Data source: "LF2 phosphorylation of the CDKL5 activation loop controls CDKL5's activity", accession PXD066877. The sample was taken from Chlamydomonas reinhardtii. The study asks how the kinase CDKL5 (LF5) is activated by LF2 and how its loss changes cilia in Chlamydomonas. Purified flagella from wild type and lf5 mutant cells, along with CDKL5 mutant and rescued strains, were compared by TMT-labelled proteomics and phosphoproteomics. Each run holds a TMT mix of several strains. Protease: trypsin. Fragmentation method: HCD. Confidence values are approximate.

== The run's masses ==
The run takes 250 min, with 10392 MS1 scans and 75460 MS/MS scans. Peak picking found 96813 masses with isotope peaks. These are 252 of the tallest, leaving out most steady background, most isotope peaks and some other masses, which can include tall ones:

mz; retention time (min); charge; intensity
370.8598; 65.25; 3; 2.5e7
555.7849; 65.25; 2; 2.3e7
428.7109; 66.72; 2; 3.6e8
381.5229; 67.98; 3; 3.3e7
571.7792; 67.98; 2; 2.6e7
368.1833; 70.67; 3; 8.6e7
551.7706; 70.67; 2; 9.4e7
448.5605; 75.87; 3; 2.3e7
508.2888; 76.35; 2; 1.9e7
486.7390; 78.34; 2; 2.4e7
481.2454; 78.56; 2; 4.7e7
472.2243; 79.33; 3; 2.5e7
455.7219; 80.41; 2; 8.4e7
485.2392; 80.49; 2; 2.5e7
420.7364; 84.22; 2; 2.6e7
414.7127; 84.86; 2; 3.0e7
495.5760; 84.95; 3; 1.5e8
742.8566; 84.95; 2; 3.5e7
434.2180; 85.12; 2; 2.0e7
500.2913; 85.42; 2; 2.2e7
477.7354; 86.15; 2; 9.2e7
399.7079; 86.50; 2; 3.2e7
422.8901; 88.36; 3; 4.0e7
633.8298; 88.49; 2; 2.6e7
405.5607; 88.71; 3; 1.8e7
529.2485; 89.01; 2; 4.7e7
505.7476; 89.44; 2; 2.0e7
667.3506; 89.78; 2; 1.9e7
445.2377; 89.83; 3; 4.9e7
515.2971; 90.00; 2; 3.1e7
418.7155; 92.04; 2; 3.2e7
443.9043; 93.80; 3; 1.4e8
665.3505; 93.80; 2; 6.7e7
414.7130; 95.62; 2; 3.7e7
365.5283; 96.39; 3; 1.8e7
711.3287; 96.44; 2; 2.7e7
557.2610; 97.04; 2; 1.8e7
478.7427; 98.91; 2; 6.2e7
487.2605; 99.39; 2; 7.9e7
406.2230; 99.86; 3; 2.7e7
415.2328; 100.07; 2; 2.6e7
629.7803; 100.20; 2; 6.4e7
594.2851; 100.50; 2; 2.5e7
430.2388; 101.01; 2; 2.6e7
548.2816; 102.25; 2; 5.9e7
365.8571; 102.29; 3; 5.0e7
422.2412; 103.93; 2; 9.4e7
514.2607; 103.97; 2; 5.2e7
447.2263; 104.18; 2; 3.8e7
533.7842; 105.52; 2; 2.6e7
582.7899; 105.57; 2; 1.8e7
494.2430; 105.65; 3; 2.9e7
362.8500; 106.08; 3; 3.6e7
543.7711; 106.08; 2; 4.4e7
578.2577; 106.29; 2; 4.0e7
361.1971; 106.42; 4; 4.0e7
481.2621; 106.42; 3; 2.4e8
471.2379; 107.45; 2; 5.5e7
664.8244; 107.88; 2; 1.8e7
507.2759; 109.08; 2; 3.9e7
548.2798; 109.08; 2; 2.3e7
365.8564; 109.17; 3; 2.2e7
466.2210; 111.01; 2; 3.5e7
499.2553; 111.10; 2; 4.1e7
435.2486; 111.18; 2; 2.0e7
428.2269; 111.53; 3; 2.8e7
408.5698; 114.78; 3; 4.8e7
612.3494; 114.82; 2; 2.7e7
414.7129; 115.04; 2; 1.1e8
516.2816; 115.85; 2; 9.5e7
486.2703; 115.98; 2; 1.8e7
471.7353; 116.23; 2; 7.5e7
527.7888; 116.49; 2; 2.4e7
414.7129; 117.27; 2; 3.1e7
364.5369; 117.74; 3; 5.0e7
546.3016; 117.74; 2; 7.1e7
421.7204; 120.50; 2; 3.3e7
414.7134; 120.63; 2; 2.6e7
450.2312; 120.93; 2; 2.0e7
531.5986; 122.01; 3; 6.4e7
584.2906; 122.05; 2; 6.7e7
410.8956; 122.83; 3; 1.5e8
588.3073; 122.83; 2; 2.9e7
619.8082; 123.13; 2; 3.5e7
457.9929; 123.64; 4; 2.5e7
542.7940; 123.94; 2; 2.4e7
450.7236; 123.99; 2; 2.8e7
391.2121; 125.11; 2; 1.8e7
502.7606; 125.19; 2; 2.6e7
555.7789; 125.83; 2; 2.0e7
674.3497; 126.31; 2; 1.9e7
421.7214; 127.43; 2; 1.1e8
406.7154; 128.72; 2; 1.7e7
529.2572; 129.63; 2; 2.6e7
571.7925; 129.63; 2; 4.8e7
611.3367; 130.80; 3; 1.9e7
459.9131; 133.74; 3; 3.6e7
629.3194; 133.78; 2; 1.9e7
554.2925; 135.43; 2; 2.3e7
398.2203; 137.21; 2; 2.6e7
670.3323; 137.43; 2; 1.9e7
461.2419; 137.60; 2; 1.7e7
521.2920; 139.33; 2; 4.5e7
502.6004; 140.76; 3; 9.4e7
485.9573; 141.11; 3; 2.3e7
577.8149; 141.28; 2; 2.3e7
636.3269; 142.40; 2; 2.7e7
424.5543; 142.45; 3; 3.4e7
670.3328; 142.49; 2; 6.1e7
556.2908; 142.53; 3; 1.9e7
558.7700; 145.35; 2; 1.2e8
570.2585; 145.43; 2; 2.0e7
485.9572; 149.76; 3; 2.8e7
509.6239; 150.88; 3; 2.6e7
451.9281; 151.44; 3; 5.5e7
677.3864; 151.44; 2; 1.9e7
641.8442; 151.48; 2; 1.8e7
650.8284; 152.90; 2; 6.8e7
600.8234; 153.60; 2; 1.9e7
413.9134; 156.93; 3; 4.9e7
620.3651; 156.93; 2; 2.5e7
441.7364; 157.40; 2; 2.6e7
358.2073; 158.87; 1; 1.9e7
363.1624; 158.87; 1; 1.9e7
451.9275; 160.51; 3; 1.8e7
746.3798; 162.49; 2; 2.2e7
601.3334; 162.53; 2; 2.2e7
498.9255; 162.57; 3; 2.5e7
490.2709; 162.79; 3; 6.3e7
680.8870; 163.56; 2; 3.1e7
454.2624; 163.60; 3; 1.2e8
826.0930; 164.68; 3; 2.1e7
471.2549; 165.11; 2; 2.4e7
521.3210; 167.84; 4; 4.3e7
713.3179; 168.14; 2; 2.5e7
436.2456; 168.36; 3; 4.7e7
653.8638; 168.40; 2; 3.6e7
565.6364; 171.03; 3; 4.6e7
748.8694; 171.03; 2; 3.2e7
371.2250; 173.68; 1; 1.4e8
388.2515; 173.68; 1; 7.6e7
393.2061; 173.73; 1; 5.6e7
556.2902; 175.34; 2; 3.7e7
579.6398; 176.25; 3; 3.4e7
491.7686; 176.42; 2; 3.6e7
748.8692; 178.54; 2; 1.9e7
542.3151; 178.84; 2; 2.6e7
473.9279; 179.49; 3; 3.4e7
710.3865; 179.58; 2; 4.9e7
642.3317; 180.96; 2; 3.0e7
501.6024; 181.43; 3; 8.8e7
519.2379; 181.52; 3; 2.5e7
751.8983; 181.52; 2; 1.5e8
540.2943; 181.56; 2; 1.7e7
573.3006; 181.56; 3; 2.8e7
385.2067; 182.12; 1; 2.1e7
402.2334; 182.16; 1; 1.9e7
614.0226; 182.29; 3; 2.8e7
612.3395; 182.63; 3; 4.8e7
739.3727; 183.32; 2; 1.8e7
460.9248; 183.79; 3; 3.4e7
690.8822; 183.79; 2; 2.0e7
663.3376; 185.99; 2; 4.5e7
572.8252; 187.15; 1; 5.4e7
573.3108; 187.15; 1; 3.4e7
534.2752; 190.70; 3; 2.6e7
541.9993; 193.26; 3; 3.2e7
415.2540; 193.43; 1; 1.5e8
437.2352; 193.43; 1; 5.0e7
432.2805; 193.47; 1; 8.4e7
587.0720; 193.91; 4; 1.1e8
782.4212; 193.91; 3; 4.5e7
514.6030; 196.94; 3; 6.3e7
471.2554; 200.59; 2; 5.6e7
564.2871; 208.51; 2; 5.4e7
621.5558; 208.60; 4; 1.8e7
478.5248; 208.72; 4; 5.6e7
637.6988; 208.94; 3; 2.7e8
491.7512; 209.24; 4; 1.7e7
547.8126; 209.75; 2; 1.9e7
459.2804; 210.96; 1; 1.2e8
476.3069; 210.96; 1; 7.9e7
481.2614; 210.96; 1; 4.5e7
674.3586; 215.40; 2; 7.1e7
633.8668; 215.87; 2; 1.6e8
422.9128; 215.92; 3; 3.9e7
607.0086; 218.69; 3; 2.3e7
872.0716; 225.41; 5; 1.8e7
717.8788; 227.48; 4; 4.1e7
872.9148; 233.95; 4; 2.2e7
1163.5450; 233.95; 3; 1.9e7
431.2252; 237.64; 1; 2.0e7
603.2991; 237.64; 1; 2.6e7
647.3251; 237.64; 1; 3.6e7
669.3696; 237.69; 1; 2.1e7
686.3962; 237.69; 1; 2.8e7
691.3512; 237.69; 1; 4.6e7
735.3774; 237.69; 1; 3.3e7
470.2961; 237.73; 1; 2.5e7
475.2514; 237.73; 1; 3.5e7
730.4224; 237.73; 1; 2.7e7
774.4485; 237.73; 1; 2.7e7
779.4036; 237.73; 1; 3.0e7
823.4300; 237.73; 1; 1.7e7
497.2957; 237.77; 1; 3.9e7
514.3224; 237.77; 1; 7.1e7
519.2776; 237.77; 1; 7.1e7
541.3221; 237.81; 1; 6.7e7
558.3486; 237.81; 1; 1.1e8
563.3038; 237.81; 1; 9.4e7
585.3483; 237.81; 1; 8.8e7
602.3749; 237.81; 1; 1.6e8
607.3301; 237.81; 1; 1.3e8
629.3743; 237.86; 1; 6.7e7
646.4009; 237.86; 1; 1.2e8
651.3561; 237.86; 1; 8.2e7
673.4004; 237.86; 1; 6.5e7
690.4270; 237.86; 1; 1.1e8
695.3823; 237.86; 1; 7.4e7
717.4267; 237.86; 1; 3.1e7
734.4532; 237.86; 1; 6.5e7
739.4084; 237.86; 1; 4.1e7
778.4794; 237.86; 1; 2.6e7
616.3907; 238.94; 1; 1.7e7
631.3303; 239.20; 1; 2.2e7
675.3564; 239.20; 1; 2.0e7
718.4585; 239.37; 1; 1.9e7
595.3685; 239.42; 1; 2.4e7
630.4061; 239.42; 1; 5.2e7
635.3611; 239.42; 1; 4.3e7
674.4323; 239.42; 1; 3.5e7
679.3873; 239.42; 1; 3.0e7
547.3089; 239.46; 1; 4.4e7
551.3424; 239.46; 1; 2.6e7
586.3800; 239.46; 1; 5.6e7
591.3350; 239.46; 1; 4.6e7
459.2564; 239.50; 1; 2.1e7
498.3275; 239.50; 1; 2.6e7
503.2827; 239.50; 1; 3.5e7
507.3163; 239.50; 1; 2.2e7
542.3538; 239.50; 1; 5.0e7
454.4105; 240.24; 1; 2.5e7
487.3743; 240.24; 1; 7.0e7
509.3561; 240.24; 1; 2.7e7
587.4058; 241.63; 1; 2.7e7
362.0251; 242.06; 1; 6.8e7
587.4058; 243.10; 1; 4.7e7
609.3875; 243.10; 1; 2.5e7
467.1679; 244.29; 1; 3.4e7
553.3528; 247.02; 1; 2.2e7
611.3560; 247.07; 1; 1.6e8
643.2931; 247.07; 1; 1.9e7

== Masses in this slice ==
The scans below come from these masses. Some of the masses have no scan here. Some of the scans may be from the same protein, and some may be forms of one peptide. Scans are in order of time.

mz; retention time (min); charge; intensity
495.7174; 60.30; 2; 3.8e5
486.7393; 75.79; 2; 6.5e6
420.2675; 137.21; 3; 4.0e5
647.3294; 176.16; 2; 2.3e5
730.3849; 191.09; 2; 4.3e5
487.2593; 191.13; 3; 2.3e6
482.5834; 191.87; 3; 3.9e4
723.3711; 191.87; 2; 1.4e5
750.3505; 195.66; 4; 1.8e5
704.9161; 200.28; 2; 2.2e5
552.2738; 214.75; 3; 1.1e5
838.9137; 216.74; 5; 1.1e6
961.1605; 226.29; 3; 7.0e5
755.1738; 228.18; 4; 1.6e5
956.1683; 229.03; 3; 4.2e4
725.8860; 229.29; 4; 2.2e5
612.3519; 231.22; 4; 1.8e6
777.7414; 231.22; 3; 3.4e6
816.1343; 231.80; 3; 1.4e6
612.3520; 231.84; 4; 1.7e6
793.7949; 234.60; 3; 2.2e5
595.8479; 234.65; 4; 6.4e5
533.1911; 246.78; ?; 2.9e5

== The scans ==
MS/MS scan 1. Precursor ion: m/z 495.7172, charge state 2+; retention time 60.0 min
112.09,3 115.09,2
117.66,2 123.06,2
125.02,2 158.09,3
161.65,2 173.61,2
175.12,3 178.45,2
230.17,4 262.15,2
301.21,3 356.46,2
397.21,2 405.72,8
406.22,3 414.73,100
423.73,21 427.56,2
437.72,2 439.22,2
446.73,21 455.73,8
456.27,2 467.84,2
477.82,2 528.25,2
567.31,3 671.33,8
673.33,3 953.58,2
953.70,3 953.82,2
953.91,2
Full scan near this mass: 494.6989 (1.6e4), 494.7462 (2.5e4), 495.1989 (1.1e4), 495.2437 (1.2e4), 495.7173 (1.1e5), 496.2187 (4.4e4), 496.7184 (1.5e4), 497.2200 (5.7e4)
Likeliest peptide: no confident match

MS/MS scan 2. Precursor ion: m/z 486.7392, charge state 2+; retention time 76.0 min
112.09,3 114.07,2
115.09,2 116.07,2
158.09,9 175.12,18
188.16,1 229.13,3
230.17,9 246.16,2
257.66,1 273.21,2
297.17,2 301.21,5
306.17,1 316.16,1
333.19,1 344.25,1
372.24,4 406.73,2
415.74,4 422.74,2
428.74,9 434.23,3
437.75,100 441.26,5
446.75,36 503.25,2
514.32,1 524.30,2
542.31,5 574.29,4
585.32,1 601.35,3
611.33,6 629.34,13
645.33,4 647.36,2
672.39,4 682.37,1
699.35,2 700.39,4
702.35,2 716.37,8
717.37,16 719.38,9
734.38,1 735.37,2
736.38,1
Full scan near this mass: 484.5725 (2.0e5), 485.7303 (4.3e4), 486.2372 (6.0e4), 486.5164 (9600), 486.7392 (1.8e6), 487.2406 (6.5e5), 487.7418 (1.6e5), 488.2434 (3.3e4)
Likeliest peptide: [TMT6plex]-AAS[Phospho]TSAR 95%
Protein: Guanylate kinase 1 (CHLRE_08g377350v5, A0A2K3DHS7)
Ions assigned: y1 +R 175.12 | y2 +A 246.16 | y3 +S 333.19 | y4 +T 434.23 | b1 +[TMT6plex]-A 301.21 | b2 +A 372.24 | y1-NH3 158.09 | y2-NH3 229.13 | y3-NH3 316.16 | y5-H3PO4 503.25 | y6-H3PO4 574.29 | b3-H3PO4 441.26 | b4-H3PO4 542.31 | b5-H3PO4 629.34 | a1 273.21 | a2 344.25 | precursor-H3PO4++ 437.75 | immonium R-NH3 112.09 | whole tag 230.17

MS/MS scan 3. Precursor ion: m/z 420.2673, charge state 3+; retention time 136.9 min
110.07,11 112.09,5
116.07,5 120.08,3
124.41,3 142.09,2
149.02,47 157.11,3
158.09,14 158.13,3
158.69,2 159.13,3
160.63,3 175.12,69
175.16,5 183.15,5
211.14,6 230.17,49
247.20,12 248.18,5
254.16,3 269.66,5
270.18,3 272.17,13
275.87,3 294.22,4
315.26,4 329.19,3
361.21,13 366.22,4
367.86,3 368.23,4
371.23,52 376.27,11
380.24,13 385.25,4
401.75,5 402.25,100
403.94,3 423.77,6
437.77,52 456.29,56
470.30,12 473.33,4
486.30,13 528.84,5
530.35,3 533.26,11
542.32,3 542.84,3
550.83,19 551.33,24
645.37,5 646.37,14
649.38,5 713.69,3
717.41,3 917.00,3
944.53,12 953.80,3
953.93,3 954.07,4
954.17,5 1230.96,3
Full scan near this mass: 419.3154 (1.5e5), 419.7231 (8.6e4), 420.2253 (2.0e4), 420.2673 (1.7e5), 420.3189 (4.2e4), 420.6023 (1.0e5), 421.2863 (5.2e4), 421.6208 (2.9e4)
Likeliest peptide: [TMT6plex]-K[TMT6plex]TDAPLR 95%
Protein: Elongation factor Tu, chloroplastic (CHLRE_12g498600v5, A0A2K3D3E1)
Ions assigned: y1 +R 175.12 | y3 +PL 385.25 | y4 +A 456.29 | b1++ +[TMT6plex]-K[TMT6plex] 294.22 | b3++ +TD 402.25 | b4++ +A 437.77 | b5++ +P 486.30 | b6++ +L 542.84 | y1-H2O 157.11 | y1-NH3 158.09 | y3-NH3 368.23 | internal PL-CO 183.15 | internal PL 211.14 | immonium R-NH3 112.09 | whole tag 230.17

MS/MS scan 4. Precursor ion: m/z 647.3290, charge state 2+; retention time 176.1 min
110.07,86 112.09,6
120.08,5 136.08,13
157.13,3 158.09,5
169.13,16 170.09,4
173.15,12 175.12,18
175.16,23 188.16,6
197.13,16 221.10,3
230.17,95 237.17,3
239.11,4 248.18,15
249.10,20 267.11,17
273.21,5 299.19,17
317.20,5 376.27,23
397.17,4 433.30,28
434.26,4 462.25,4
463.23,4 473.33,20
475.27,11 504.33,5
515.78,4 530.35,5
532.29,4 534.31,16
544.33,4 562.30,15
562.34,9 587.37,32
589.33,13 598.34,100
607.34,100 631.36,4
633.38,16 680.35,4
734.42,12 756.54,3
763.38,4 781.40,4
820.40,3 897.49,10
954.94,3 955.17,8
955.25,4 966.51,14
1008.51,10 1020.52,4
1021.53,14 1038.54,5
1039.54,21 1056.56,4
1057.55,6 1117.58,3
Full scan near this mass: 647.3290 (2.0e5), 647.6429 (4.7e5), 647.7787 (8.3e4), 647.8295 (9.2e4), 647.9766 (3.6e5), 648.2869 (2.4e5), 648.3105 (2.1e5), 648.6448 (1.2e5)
Likeliest peptide: [TMT6plex]-S[Phospho]YTAEGK[TMT6plex] 99%
Protein: Uncharacterized protein (CHLRE_11g469000v5, A8JC52)
Ions assigned: y1 +K[TMT6plex] 376.27 | y2 +G 433.30 | y3 +E 562.34 | y4 +A 633.38 | y5 +T 734.42 | y6 +Y 897.49 | b1 +[TMT6plex]-S[Phospho] 397.17 | y3-H2O 544.33 | b2-H3PO4 462.25 | b5-H3PO4 763.38 | b6-H3PO4 820.40 | precursor-H3PO4++ 598.34 | immonium Y 136.08 | whole tag 230.17

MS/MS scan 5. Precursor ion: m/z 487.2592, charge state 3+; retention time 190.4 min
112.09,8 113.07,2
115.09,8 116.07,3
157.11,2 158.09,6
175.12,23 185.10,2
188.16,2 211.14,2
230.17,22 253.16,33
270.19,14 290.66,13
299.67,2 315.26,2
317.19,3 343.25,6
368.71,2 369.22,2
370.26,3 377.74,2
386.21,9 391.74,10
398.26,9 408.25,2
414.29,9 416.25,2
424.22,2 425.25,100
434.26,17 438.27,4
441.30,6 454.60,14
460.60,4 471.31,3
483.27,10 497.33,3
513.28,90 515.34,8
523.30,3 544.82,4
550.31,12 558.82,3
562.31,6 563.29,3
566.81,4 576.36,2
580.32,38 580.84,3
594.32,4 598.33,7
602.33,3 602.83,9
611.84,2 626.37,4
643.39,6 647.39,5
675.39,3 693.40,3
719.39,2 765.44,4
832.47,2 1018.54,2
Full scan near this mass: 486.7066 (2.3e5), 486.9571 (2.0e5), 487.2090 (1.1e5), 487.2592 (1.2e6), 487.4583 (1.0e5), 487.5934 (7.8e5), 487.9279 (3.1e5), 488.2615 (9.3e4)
Likeliest peptide: [TMT6plex]-PADLRPPS[Phospho]AAR 99%
Protein: Guanylate kinase 1 (CHLRE_08g377350v5, A0A2K3DHS7)
Ions assigned: y1 +R 175.12 | y3 +AA 317.19 | b2 +[TMT6plex]-PA 398.26 | b3 +D 513.28 | b4 +L 626.37 | b5++ +R 391.74 | y1-H2O 157.11 | y1-NH3 158.09 | y4-H3PO4 386.21 | y5-H3PO4 483.27 | y6-H3PO4 580.32 | y6-H3PO4++ 290.66 | y7-H3PO4++ 368.71 | y8-H3PO4++ 425.25 | b5-NH3 765.44 | b8-H3PO4++ 523.30 | b8-H2O++ 563.29 | b9-H3PO4++ 558.82 | a2 370.26 | precursor-H3PO4+++ 454.60 | internal LR 270.19 | immonium R-NH3 112.09 | whole tag 230.17

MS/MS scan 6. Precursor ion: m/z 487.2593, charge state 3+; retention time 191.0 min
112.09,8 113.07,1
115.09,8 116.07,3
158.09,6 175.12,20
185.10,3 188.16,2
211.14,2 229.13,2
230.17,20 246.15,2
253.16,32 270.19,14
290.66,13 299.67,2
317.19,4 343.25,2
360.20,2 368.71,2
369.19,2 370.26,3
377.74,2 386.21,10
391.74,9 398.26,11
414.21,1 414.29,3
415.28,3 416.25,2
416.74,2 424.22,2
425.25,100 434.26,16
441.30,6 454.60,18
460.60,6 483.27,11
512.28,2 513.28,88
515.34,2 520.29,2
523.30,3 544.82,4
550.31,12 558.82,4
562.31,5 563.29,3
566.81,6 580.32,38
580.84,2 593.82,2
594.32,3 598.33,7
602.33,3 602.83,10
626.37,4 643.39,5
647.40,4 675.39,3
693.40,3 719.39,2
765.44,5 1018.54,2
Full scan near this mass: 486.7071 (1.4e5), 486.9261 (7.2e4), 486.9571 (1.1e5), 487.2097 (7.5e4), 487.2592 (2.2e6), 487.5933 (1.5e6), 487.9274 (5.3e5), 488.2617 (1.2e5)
The same precursor as scan 5. The peaks in common include that scan's b2, b3, b4, b5++, y1 and y3.
Likeliest peptide: [TMT6plex]-PADLRPPS[Phospho]AAR 99%
Protein: Guanylate kinase 1 (CHLRE_08g377350v5, A0A2K3DHS7)
Ions assigned: y1 +R 175.12 | y2 +A 246.15 | y3 +A 317.19 | b2 +[TMT6plex]-PA 398.26 | b3 +D 513.28 | b4 +L 626.37 | b5++ +R 391.74 | y1-NH3 158.09 | y2-NH3 229.13 | y4-H3PO4 386.21 | y5-H3PO4 483.27 | y6-H3PO4 580.32 | y6-H3PO4++ 290.66 | y7-H3PO4++ 368.71 | y8-H3PO4++ 425.25 | b5-NH3 765.44 | b8-H3PO4++ 523.30 | b8-H2O++ 563.29 | b9-H3PO4++ 558.82 | a2 370.26 | precursor-H3PO4+++ 454.60 | internal LR 270.19 | immonium R-NH3 112.09 | whole tag 230.17

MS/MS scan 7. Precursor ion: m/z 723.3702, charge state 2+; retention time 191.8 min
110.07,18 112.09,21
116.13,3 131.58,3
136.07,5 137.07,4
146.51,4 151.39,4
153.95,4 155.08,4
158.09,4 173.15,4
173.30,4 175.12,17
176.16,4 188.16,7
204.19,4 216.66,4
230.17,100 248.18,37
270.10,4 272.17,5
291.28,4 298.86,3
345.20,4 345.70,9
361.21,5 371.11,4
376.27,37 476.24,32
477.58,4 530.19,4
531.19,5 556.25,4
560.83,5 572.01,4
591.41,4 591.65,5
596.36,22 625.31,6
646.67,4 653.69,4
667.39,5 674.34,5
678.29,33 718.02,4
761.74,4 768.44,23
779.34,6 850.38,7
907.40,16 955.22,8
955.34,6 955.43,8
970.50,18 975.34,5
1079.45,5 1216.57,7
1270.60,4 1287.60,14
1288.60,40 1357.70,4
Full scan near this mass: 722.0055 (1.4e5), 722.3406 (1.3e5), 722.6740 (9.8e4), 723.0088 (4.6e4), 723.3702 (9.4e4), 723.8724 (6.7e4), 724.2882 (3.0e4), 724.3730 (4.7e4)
Likeliest peptide: [TMT6plex]-MDSDTAGYK[TMT6plex] 99%
Protein: Elongation factor Tu, chloroplastic (CHLRE_12g498600v5, A0A2K3D3E1)
Ions assigned: y1 +K[TMT6plex] 376.27 | y3 +GY 596.36 | y4 +A 667.39 | y5 +T 768.44 | y7 +SD 970.50 | b1 +[TMT6plex]-M 361.21 | b2 +D 476.24 | b4 +SD 678.29 | b5 +T 779.34 | b6 +A 850.38 | b7 +G 907.40 | immonium Y 136.07 | whole tag 230.17

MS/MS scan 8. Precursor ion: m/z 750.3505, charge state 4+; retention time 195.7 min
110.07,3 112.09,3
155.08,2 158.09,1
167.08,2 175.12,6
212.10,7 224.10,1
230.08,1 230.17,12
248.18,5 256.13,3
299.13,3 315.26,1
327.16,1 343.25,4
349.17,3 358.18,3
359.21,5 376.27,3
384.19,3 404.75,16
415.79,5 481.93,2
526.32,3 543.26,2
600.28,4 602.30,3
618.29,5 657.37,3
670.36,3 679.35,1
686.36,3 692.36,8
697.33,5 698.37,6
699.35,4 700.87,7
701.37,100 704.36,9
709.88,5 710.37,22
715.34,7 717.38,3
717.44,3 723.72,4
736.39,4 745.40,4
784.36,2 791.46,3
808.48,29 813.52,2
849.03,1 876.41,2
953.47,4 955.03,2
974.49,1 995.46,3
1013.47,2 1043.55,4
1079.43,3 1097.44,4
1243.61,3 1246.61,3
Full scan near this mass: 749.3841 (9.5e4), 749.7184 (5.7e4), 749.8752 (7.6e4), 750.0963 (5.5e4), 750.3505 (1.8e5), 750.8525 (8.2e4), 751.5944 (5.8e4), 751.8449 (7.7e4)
Likeliest peptide: no reliable match

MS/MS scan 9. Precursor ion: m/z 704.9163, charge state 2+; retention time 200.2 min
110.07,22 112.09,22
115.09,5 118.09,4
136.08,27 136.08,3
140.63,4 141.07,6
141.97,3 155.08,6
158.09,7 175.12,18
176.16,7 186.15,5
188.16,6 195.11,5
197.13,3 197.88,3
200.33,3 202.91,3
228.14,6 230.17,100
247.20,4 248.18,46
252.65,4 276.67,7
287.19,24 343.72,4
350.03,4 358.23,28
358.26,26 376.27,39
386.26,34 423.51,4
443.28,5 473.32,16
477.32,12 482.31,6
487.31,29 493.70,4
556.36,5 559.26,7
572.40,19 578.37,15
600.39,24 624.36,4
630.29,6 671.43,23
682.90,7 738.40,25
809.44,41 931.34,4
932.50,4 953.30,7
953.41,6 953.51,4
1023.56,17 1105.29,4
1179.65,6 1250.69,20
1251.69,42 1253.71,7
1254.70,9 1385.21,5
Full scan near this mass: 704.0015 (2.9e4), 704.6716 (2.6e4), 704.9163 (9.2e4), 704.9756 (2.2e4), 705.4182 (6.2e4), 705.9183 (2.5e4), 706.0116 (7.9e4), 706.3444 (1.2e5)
Likeliest peptide: [TMT6plex]-GVTIAC[Carbamidomethyl]TTK[TMT6plex] 99%
Protein: Elongation factor Tu, chloroplastic (CHLRE_12g498600v5, A0A2K3D3E1)
Ions assigned: y1 +K[TMT6plex] 376.27 | y2 +T 477.32 | y3 +T 578.37 | y4 +C[Carbamidomethyl] 738.40 | y5 +A 809.44 | y7 +TI 1023.56 | b1 +[TMT6plex]-G 287.19 | b2 +V 386.26 | b3 +T 487.31 | b4 +I 600.39 | b5 +A 671.43 | b7 +C[Carbamidomethyl]T 932.50 | a2 358.26 | a4 572.40 | whole tag 230.17

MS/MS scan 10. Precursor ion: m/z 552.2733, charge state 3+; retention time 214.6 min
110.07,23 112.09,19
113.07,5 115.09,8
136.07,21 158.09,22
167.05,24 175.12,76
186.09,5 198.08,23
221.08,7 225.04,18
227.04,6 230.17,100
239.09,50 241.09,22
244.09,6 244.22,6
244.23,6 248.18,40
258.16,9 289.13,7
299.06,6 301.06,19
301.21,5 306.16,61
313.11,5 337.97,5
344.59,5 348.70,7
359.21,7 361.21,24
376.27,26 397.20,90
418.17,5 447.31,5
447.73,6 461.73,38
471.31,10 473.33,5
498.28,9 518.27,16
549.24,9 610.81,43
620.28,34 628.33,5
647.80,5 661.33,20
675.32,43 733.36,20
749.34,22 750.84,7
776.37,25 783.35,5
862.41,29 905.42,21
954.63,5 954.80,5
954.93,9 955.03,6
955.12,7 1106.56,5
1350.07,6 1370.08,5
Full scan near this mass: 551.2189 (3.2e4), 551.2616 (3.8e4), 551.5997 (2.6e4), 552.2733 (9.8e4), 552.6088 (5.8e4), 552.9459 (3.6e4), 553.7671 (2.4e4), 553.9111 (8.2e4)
Likeliest peptide: [TMT6plex]-ERYDEIANEMR 99%
Protein: Elongation factor Tu, chloroplastic (CHLRE_12g498600v5, A0A2K3D3E1)
Ions assigned: y1 +R 175.12 | y2 +M 306.16 | y4 +NE 549.24 | y5 +A 620.28 | y6 +I 733.36 | y7 +E 862.41 | b1 +[TMT6plex]-E 359.21 | b2++ +R 258.16 | b4++ +YD 397.20 | b5++ +E 461.73 | b6++ +I 518.27 | b7 +A 1106.56 | b8++ +N 610.81 | b9++ +E 675.32 | y1-NH3 158.09 | y2-NH3 289.13 | y3-NH3 418.17 | b2-NH3 498.28 | b4-NH3 776.37 | b5-NH3 905.42 | internal AN 186.09 | internal NE 244.09 | immonium R-NH3 112.09 | immonium Y 136.07 | whole tag 230.17

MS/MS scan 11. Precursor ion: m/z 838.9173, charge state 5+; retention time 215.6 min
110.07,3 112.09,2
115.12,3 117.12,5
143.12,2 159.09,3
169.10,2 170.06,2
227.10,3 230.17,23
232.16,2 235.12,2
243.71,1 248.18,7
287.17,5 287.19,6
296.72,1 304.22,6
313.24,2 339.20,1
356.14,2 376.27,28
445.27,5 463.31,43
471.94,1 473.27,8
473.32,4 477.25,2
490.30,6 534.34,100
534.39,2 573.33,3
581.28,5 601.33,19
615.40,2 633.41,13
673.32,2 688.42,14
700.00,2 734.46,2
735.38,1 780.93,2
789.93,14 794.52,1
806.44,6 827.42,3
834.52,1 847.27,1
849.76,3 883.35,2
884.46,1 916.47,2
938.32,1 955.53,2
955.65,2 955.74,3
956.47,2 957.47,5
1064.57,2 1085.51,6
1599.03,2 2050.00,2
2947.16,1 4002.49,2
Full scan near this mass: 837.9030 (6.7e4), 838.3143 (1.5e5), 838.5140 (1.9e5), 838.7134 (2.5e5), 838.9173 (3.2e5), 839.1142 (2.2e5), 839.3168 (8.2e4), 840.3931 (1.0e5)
Likeliest peptide: unknown

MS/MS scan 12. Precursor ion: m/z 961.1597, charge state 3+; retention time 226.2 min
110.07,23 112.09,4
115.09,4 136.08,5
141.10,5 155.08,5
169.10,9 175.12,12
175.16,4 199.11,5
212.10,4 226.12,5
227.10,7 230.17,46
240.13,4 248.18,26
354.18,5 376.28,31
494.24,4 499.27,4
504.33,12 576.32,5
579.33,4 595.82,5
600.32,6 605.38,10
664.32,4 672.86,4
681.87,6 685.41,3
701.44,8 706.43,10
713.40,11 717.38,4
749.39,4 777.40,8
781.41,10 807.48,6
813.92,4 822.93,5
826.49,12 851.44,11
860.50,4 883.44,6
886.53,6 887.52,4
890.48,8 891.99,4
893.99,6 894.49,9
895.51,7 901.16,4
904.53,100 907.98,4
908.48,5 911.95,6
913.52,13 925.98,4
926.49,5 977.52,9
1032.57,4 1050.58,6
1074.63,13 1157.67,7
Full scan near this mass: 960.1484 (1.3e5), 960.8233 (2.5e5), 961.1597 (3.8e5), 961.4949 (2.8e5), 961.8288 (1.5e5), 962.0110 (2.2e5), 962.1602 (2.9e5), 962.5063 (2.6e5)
Likeliest peptide: [TMT6plex]-M[Oxidation]GETILSHTGPGAQT[Phospho]GIPTTTQK[TMT6plex] with an M+1 precursor 90%; [TMT6plex]-M[Oxidation]GETILSHT[Phospho]GPGAQTGIPTTTQK[TMT6plex] with an M+1 precursor 5%
These differ only in where the modification sits.
Protein: Uncharacterized protein (CHLRE_11g469000v5, A8JC52)
Ions assigned (best match): y1 +K[TMT6plex] 376.28 | y2 +Q 504.33 | y3 +T 605.38 | y4 +T 706.43 | y5 +T 807.48 | y6 +P 904.53 | y8 +GI 1074.63 | b4 664.32 | b5 +I 777.40 | b6 +L 890.48 | b7 +S 977.52 | b13++ 749.39 | y9-H3PO4 1157.67 | b3-CH4SO 499.27 | b4-CH4SO 600.32 | b5-CH4SO 713.40 | b6-CH4SO 826.49 | b7-CH4SO 913.52 | b8-CH4SO 1050.58 | b16-H3PO4++ 883.44 | internal GP 155.08 | internal PT 199.11 | internal GPG 212.10 | internal PGA 226.12 | internal PGAQ 354.18 | immonium H 110.07 | whole tag 230.17

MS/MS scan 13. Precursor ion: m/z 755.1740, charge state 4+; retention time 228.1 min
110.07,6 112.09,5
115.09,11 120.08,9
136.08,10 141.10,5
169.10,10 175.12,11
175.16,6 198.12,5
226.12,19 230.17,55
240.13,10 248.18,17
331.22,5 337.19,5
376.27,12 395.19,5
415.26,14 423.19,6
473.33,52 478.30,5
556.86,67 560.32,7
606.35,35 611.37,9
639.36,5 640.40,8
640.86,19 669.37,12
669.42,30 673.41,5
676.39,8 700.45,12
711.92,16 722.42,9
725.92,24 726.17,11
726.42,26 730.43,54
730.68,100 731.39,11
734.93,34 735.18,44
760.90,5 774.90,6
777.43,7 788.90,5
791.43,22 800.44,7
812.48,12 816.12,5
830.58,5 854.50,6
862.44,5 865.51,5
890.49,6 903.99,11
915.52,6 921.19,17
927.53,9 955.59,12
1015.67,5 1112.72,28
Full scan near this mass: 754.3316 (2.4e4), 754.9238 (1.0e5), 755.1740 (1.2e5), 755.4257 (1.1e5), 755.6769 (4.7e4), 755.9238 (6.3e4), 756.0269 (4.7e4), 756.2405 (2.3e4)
Likeliest peptide: [TMT6plex]-TQTLRPLGDS[Phospho]GLMPQPGQK[TMT6plex]PK[TMT6plex] with an M+1 precursor 99%
Protein: Uncharacterized protein (CHLRE_11g469000v5, A8JC52)
Ions assigned: y1 +K[TMT6plex] 376.27 | y2 +P 473.33 | y3 +K[TMT6plex] 830.58 | y5 +GQ 1015.67 | y6 +P 1112.72 | y6++ 556.86 | y8++ +PQ 669.42 | b1 +[TMT6plex]-T 331.22 | b3 +QT 560.32 | b4 +L 673.41 | b5++ +R 415.26 | b9++ 606.35 | b12++ +S[Phospho]GL 774.90 | y9-NH3++ 726.42 | y12-H3PO4++ 854.50 | b5-NH3 812.48 | b10-H3PO4++ 640.86 | b11-H3PO4++ 669.37 | b12-H3PO4++ 725.92 | b13-H3PO4++ 791.43 | b15-H3PO4++ 903.99 | precursor-H3PO4++++ 730.43 | internal PQ-CO 198.12 | internal PQ 226.12 | internal PGQK[TMT6plex] 640.40 | internal PQPGQK[TMT6plex] 865.51 | immonium R-NH3 112.09 | whole tag 230.17 | precursor-H3PO4++++ isotope 730.68

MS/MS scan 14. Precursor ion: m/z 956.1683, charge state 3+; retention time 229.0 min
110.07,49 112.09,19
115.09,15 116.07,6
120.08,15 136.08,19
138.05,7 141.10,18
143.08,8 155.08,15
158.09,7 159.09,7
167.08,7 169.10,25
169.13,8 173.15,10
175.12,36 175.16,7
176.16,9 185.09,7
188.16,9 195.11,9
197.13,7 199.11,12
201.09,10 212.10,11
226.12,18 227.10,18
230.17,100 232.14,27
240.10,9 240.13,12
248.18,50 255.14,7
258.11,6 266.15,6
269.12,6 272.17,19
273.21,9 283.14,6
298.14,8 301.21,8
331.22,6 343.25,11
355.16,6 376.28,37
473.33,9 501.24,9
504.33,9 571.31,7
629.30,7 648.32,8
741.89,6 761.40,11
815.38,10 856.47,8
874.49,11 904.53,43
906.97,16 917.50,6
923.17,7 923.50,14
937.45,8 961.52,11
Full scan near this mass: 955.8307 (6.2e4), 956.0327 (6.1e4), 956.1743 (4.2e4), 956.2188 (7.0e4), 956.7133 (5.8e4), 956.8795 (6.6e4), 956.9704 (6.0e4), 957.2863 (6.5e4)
Likeliest peptide: [TMT6plex]-MGETILSHT[Phospho]GPGAQTGIPTTTQK[TMT6plex] with an M+2 precursor 30%; [TMT6plex]-MGETILSHTGPGAQT[Phospho]GIPTTTQK[TMT6plex] with an M+2 precursor 20%
These differ only in where the modification sits.
Protein: Uncharacterized protein (CHLRE_11g469000v5, A8JC52), if the peptide is right
Ions assigned (best match): y1 +K[TMT6plex] 376.28 | y2 +Q 504.33 | y6 904.53 | b4 648.32 | b5 +I 761.40 | b6 +L 874.49 | b7 +S 961.52 | internal GPG 212.10 | internal PGA 226.12 | internal GPGA 283.14 | immonium H 110.07 | whole tag 230.17

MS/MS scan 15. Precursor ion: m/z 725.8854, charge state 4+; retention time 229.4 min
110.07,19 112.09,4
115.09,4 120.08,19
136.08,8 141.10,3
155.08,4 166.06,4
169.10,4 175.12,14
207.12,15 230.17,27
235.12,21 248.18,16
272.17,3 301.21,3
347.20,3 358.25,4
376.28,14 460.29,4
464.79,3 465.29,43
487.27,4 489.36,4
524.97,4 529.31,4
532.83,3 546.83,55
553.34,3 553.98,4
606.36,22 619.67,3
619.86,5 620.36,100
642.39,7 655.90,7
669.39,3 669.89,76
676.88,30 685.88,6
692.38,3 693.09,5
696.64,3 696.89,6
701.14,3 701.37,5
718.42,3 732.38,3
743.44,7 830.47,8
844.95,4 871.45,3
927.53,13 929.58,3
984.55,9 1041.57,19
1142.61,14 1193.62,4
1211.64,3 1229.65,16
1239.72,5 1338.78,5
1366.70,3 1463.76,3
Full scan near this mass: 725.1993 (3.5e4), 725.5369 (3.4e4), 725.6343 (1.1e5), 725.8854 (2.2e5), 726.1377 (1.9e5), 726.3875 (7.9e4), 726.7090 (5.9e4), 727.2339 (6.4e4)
Likeliest peptide: [TMT6plex]-K[TMT6plex]QVDYFVPHSTGGPSTLS[Phospho]LTAR with an M+1 precursor 98%
Protein: Uncharacterized protein (CHLRE_11g469000v5, A8JC52)
Ions assigned: y1 +R 175.12 | y3 +TA 347.20 | y4 +L 460.29 | b2++ +[TMT6plex]-K[TMT6plex]Q 358.25 | b4 +VD 929.58 | b4++ 465.29 | b5++ +Y 546.83 | b6 +F 1239.72 | b6++ 620.36 | b7 +V 1338.78 | b7++ 669.89 | b8++ +P 718.42 | b9+++ +H 524.97 | b10++ +S 830.47 | b10+++ 553.98 | y5-H3PO4 529.31 | y6-H3PO4 642.39 | y7-H3PO4 743.44 | y9-H3PO4 927.53 | y10-H3PO4 984.55 | y11-H3PO4 1041.57 | y12-H3PO4 1142.61 | y13-H3PO4 1229.65 | y14-H3PO4 1366.70 | y15-H3PO4 1463.76 | y15-H3PO4++ 732.38 | precursor-H3PO4++++ 701.14 | internal GP 155.08 | internal PH-CO 207.12 | internal PH 235.12 | immonium H 110.07 | immonium R-NH3 112.09 | immonium F 120.08 | immonium Y 136.08 | whole tag 230.17

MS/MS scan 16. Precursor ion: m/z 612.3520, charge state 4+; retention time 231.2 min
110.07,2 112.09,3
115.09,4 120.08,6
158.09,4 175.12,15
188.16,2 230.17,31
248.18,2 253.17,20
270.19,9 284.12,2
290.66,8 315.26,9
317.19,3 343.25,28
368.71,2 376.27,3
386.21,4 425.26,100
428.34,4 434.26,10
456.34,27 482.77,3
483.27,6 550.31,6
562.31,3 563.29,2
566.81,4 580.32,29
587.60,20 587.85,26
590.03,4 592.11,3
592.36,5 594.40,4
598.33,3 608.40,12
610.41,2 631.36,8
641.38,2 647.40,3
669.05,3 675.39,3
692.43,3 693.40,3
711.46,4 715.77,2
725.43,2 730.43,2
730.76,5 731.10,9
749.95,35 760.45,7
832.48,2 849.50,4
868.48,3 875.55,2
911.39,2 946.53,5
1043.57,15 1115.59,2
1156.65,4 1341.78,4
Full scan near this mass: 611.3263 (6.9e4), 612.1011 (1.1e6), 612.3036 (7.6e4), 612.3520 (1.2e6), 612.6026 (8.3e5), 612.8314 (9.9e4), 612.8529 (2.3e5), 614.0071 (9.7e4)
Likeliest peptide: [TMT6plex]-LLPGTFK[TMT6plex]PADLRPPS[Phospho]AAR with an M+1 precursor 99%
Protein: Guanylate kinase 1 (CHLRE_08g377350v5, A0A2K3DHS7)
Ions assigned: y1 +R 175.12 | y3 +AA 317.19 | b1 +[TMT6plex]-L 343.25 | b2 +L 456.34 | b4 +PG 610.41 | b5 +T 711.46 | b7++ +FK[TMT6plex] 608.40 | b9++ +PA 692.43 | b10++ +D 749.95 | b12+++ +LR 590.03 | y1-NH3 158.09 | y4-H3PO4 386.21 | y5-H3PO4 483.27 | y6-H3PO4 580.32 | y6-H3PO4++ 290.66 | y7-H3PO4++ 368.71 | y8-H3PO4 849.50 | y8-H3PO4++ 425.26 | y9-H3PO4++ 482.77 | y11-H3PO4++ 566.81 | y16-H3PO4++ 946.53 | a1 315.26 | a2 428.34 | precursor-H3PO4++++ 587.60 | internal LR 270.19 | internal PAD 284.12 | internal K[TMT6plex]PAD 641.38 | internal PGTFK[TMT6plex] 760.45 | immonium R-NH3 112.09 | immonium F 120.08 | whole tag 230.17 | precursor-H3PO4++++ isotope 587.85

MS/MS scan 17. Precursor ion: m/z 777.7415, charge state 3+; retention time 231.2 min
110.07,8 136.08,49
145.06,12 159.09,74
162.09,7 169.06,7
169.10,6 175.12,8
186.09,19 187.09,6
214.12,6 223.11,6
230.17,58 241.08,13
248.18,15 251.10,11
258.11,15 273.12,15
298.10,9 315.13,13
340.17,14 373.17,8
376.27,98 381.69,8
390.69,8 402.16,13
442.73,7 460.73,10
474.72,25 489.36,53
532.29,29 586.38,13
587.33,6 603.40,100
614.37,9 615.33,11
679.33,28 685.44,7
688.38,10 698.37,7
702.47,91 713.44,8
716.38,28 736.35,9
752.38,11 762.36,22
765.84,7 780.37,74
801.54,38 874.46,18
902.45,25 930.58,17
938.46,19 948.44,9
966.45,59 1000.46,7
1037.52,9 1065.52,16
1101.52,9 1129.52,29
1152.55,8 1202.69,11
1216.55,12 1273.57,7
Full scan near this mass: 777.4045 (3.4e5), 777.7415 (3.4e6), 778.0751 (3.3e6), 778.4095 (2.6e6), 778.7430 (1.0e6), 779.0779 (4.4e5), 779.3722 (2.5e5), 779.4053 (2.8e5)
Likeliest peptide: [TMT6plex]-STNM[Oxidation]TWYSGQEVVNLK[TMT6plex] 99%
Protein: Elongation factor Tu, chloroplastic (CHLRE_12g498600v5, A0A2K3D3E1)
Ions assigned: y1 +K[TMT6plex] 376.27 | y2 +L 489.36 | y3 +N 603.40 | y4 +V 702.47 | y5 +V 801.54 | y6 +E 930.58 | y9 +SGQ 1202.69 | b3 +[TMT6plex]-STN 532.29 | b4 +M[Oxidation] 679.33 | b5 +T 780.37 | b6 +W 966.45 | b7 +Y 1129.52 | b8 +S 1216.55 | b9 +G 1273.57 | y3-NH3 586.38 | y4-NH3 685.44 | b4-CH4SO 615.33 | b5-CH4SO 716.38 | b5-H2O 762.36 | b6-CH4SO 902.45 | b6-H2O 948.44 | b7-CH4SO 1065.52 | b8-CH4SO 1152.55 | a5 752.38 | a6 938.46 | a7 1101.52 | internal SG 145.06 | internal GQ 186.09 | internal VN 214.12 | internal YS-CO 223.11 | internal YS 251.10 | internal QE 258.11 | internal SGQ 273.12 | internal GQE 315.13 | internal SGQE 402.16 | immonium Y 136.08 | immonium W 159.09 | whole tag 230.17

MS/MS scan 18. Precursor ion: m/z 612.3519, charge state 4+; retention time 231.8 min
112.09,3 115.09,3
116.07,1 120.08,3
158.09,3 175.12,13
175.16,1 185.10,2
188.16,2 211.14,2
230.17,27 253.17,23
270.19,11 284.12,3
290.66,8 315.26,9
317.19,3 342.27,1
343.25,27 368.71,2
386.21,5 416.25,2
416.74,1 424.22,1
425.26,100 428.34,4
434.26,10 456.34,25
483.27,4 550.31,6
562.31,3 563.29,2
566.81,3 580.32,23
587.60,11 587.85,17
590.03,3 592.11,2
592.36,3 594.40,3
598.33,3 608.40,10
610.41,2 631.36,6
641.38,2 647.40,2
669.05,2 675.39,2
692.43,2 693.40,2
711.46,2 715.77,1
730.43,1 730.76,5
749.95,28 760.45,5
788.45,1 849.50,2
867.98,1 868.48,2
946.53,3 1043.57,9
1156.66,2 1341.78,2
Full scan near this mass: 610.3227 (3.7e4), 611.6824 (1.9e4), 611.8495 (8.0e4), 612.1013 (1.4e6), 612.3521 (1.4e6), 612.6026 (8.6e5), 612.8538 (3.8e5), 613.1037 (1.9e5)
Likeliest peptide: [TMT6plex]-LLPGTFK[TMT6plex]PADLRPPS[Phospho]AAR with an M+1 precursor 99%
Protein: Guanylate kinase 1 (CHLRE_08g377350v5, A0A2K3DHS7)
Ions assigned: y1 +R 175.12 | y3 +AA 317.19 | b1 +[TMT6plex]-L 343.25 | b2 +L 456.34 | b4 +PG 610.41 | b5 +T 711.46 | b7++ +FK[TMT6plex] 608.40 | b10++ +PAD 749.95 | b12+++ +LR 590.03 | y1-NH3 158.09 | y4-H3PO4 386.21 | y5-H3PO4 483.27 | y6-H3PO4 580.32 | y6-H3PO4++ 290.66 | y7-H3PO4++ 368.71 | y8-H3PO4 849.50 | y8-H3PO4++ 425.26 | y11-H3PO4++ 566.81 | y16-H3PO4++ 946.53 | a1 315.26 | a2 428.34 | precursor-H3PO4++++ 587.60 | internal LP 211.14 | internal LR 270.19 | internal PAD 284.12 | internal K[TMT6plex]PAD 641.38 | internal PGTFK[TMT6plex] 760.45 | immonium R-NH3 112.09 | immonium F 120.08 | whole tag 230.17 | precursor-H3PO4++++ isotope 587.85

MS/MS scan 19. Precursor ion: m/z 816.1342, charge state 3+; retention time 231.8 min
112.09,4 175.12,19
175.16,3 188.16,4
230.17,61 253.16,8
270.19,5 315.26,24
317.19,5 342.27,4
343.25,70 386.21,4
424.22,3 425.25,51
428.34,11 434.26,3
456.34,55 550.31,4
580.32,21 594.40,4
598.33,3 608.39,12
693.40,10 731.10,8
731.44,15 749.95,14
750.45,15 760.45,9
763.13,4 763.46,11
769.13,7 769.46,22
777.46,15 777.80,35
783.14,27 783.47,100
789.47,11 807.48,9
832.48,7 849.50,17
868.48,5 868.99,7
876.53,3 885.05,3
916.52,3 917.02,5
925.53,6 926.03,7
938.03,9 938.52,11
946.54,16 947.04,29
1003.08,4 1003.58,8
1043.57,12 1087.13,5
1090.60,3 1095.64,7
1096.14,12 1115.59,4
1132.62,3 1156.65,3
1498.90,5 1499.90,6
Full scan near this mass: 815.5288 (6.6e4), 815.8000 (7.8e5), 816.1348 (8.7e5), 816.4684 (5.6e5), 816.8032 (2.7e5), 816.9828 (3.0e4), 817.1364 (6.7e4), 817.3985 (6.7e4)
Likeliest peptide: [TMT6plex]-LLPGTFK[TMT6plex]PADLRPPS[Phospho]AAR with an M+1 precursor 90%
Protein: Guanylate kinase 1 (CHLRE_08g377350v5, A0A2K3DHS7)
Ions assigned: y1 +R 175.12 | y3 +AA 317.19 | b1 +[TMT6plex]-L 343.25 | b2 +L 456.34 | b7++ 608.39 | b10 +PAD 1498.90 | b10++ 749.95 | y4-H3PO4 386.21 | y6-H3PO4 580.32 | y8-H3PO4 849.50 | y8-H3PO4++ 425.25 | y11-H3PO4 1132.62 | y16-H3PO4++ 946.54 | y17-H3PO4++ 1003.08 | a1 315.26 | a2 428.34 | precursor-H3PO4+++ 783.14 | internal LR 270.19 | internal PGTFK[TMT6plex] 760.45 | immonium R-NH3 112.09 | whole tag 230.17 | b10++ isotope 750.45 | precursor-H3PO4+++ isotope 783.47 | y16-H3PO4++ isotope 947.04 | y17-H3PO4++ isotope 1003.58 | b10 isotope 1499.90

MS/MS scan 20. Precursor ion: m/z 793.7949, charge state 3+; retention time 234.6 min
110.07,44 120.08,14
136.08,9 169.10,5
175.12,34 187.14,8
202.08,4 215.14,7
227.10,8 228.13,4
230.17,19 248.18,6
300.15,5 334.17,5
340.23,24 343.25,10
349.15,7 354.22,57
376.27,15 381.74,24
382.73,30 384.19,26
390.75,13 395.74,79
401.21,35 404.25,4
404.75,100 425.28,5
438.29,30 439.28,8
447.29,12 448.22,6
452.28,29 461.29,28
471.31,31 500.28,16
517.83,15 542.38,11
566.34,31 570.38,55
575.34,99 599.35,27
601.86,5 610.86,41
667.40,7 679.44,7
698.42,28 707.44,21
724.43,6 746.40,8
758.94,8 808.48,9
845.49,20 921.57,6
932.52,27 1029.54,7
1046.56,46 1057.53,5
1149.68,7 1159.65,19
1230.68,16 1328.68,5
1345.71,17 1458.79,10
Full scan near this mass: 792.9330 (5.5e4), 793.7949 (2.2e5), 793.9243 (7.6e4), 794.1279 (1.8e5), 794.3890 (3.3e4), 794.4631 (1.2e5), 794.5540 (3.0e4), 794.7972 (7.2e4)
Likeliest peptide: [TMT6plex]-IQVHTLLDALNSFVVVPER 99%
Protein: Elongation factor Tu, chloroplastic (CHLRE_12g498600v5, A0A2K3D3E1)
Ions assigned: y1 +R 175.12 | y3 +PE 401.21 | y4 +V 500.28 | y5 +V 599.35 | y6 +V 698.42 | y7 +F 845.49 | y8 +S 932.52 | y9 +N 1046.56 | y10 +L 1159.65 | y11 +A 1230.68 | y12 +D 1345.71 | y13 +L 1458.79 | b1 +[TMT6plex]-I 343.25 | b2 +Q 471.31 | b3 +V 570.38 | b4 +H 707.44 | b4++ 354.22 | b5 +T 808.48 | b5++ 404.75 | b6 +L 921.57 | b6++ 461.29 | b7++ +L 517.83 | b8 +D 1149.68 | b8++ 575.34 | b9++ +A 610.86 | b10++ +L 667.40 | b11++ +N 724.43 | y3-NH3 384.19 | y9-NH3 1029.54 | y12-NH3 1328.68 | b5-H2O++ 395.74 | b6-H2O++ 452.28 | b8-H2O++ 566.34 | b9-H2O++ 601.86 | b12-H2O++ 758.94 | a3 542.38 | a4 679.44 | internal TL-CO 187.14 | internal NS 202.08 | internal TL 215.14 | internal PE 227.10 | internal QV 228.13 | internal LDA 300.15 | internal SFV 334.17 | internal NSF 349.15 | internal NSFV 448.22 | immonium H 110.07 | immonium F 120.08 | whole tag 230.17

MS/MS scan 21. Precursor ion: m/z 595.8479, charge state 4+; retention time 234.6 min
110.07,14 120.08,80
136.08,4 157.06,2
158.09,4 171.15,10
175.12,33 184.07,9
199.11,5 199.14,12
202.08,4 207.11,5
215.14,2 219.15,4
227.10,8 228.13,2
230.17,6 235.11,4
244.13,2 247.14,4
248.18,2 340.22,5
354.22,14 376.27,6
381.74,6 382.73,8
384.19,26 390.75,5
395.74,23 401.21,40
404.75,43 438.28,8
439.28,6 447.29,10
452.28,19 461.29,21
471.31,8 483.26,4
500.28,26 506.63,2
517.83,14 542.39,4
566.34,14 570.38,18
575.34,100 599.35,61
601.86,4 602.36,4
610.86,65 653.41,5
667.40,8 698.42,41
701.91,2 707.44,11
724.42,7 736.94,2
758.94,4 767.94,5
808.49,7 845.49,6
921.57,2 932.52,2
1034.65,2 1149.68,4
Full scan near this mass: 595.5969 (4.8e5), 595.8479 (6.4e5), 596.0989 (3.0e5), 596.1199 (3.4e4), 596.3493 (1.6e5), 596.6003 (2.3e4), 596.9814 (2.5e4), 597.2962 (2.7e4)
Likeliest peptide: [TMT6plex]-IQVHTLLDALNSFVVVPER with an M+1 precursor 99%
Protein: Elongation factor Tu, chloroplastic (CHLRE_12g498600v5, A0A2K3D3E1)
Ions assigned: y1 +R 175.12 | y3 +PE 401.21 | y4 +V 500.28 | y5 +V 599.35 | y6 +V 698.42 | y7 +F 845.49 | y8 +S 932.52 | b2 +[TMT6plex]-IQ 471.31 | b3 +V 570.38 | b4 +H 707.44 | b4++ 354.22 | b5 +T 808.49 | b5++ 404.75 | b6 +L 921.57 | b6++ 461.29 | b7 +L 1034.65 | b7++ 517.83 | b8 +D 1149.68 | b8++ 575.34 | b9++ +A 610.86 | b10++ +L 667.40 | b11++ +N 724.42 | b12++ +S 767.94 | y1-NH3 158.09 | y3-NH3 384.19 | y4-NH3 483.26 | b5-H2O++ 395.74 | b6-H2O++ 452.28 | b8-H2O++ 566.34 | b9-H2O++ 601.86 | b12-H2O++ 758.94 | a3 542.39 | internal VV-CO 171.15 | internal NS-H2O 184.07 | internal PE-CO 199.11 | internal VV 199.14 | internal NS 202.08 | internal SF-CO 207.11 | internal TL 215.14 | internal FV-CO 219.15 | internal PE 227.10 | internal QV 228.13 | internal SF 235.11 | internal FV 247.14 | immonium H 110.07 | immonium F 120.08 | whole tag 230.17 | b9-H2O++ isotope 602.36

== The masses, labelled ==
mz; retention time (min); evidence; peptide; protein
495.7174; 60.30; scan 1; unlabelled; -
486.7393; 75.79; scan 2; [TMT6plex]-AAS[Phospho]TSAR; Guanylate kinase 1 (A0A2K3DHS7)
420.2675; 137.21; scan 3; [TMT6plex]-K[TMT6plex]TDAPLR; Elongation factor Tu, chloroplastic (A0A2K3D3E1)
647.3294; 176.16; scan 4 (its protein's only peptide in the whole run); [TMT6plex]-S[Phospho]YTAEGK[TMT6plex]; Uncharacterized protein (A8JC52) (rests on one peptide)
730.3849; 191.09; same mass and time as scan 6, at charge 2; [TMT6plex]-PADLRPPS[Phospho]AAR; Guanylate kinase 1 (A0A2K3DHS7)
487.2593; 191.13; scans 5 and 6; [TMT6plex]-PADLRPPS[Phospho]AAR; Guanylate kinase 1 (A0A2K3DHS7)
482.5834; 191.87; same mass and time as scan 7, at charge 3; [TMT6plex]-MDSDTAGYK[TMT6plex]; Elongation factor Tu, chloroplastic (A0A2K3D3E1)
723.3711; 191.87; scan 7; [TMT6plex]-MDSDTAGYK[TMT6plex]; Elongation factor Tu, chloroplastic (A0A2K3D3E1)
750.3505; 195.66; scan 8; unlabelled; -
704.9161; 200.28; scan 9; [TMT6plex]-GVTIAC[Carbamidomethyl]TTK[TMT6plex]; Elongation factor Tu, chloroplastic (A0A2K3D3E1)
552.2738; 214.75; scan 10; [TMT6plex]-ERYDEIANEMR; Elongation factor Tu, chloroplastic (A0A2K3D3E1)
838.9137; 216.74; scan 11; unlabelled; -
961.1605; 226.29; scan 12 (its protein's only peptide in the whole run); [TMT6plex]-M[Oxidation]GETILSHTGPGAQT[Phospho]GIPTTTQK[TMT6plex] with an M+1 precursor (site uncertain); Uncharacterized protein (A8JC52) (rests on one peptide)
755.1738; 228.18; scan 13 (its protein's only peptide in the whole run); [TMT6plex]-TQTLRPLGDS[Phospho]GLMPQPGQK[TMT6plex]PK[TMT6plex] with an M+1 precursor; Uncharacterized protein (A8JC52) (rests on one peptide)
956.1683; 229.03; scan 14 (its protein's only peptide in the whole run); [TMT6plex]-MGETILSHT[Phospho]GPGAQTGIPTTTQK[TMT6plex] with an M+2 precursor (only a guess); Uncharacterized protein (A8JC52), if the peptide is right (rests on one peptide)
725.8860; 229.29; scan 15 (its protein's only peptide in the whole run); [TMT6plex]-K[TMT6plex]QVDYFVPHSTGGPSTLS[Phospho]LTAR with an M+1 precursor; Uncharacterized protein (A8JC52) (rests on one peptide)
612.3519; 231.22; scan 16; [TMT6plex]-LLPGTFK[TMT6plex]PADLRPPS[Phospho]AAR with an M+1 precursor; Guanylate kinase 1 (A0A2K3DHS7)
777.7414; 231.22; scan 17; [TMT6plex]-STNM[Oxidation]TWYSGQEVVNLK[TMT6plex]; Elongation factor Tu, chloroplastic (A0A2K3D3E1)
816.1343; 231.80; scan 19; [TMT6plex]-LLPGTFK[TMT6plex]PADLRPPS[Phospho]AAR with an M+1 precursor; Guanylate kinase 1 (A0A2K3DHS7)
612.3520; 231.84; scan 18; [TMT6plex]-LLPGTFK[TMT6plex]PADLRPPS[Phospho]AAR with an M+1 precursor; Guanylate kinase 1 (A0A2K3DHS7)
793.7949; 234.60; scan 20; [TMT6plex]-IQVHTLLDALNSFVVVPER; Elongation factor Tu, chloroplastic (A0A2K3D3E1)
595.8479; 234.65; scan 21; [TMT6plex]-IQVHTLLDALNSFVVVPER with an M+1 precursor; Elongation factor Tu, chloroplastic (A0A2K3D3E1)
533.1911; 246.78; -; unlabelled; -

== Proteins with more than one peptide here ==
- Scans 2, 5, 6, 16, 18 and 19: 3 peptides of Guanylate kinase 1 (CHLRE_08g377350v5, A0A2K3DHS7). These scans cover residues 944-961 and 980-986 of its 1090 residues.
- Scans 3, 7, 9, 10, 17, 20 and 21: 6 peptides of Elongation factor Tu, chloroplastic (CHLRE_12g498600v5, A0A2K3D3E1). These scans cover residues 109-117, 201-209, 211-221, 255-270 and 274-299 of its 502 residues.
- Scans 4, 12, 13 and 15: 4 peptides of Uncharacterized protein (CHLRE_11g469000v5, A8JC52). These scans cover residues 44-66, 68-74, 139-160 and 196-216 of its 238 residues. Scan 14 may belong here too.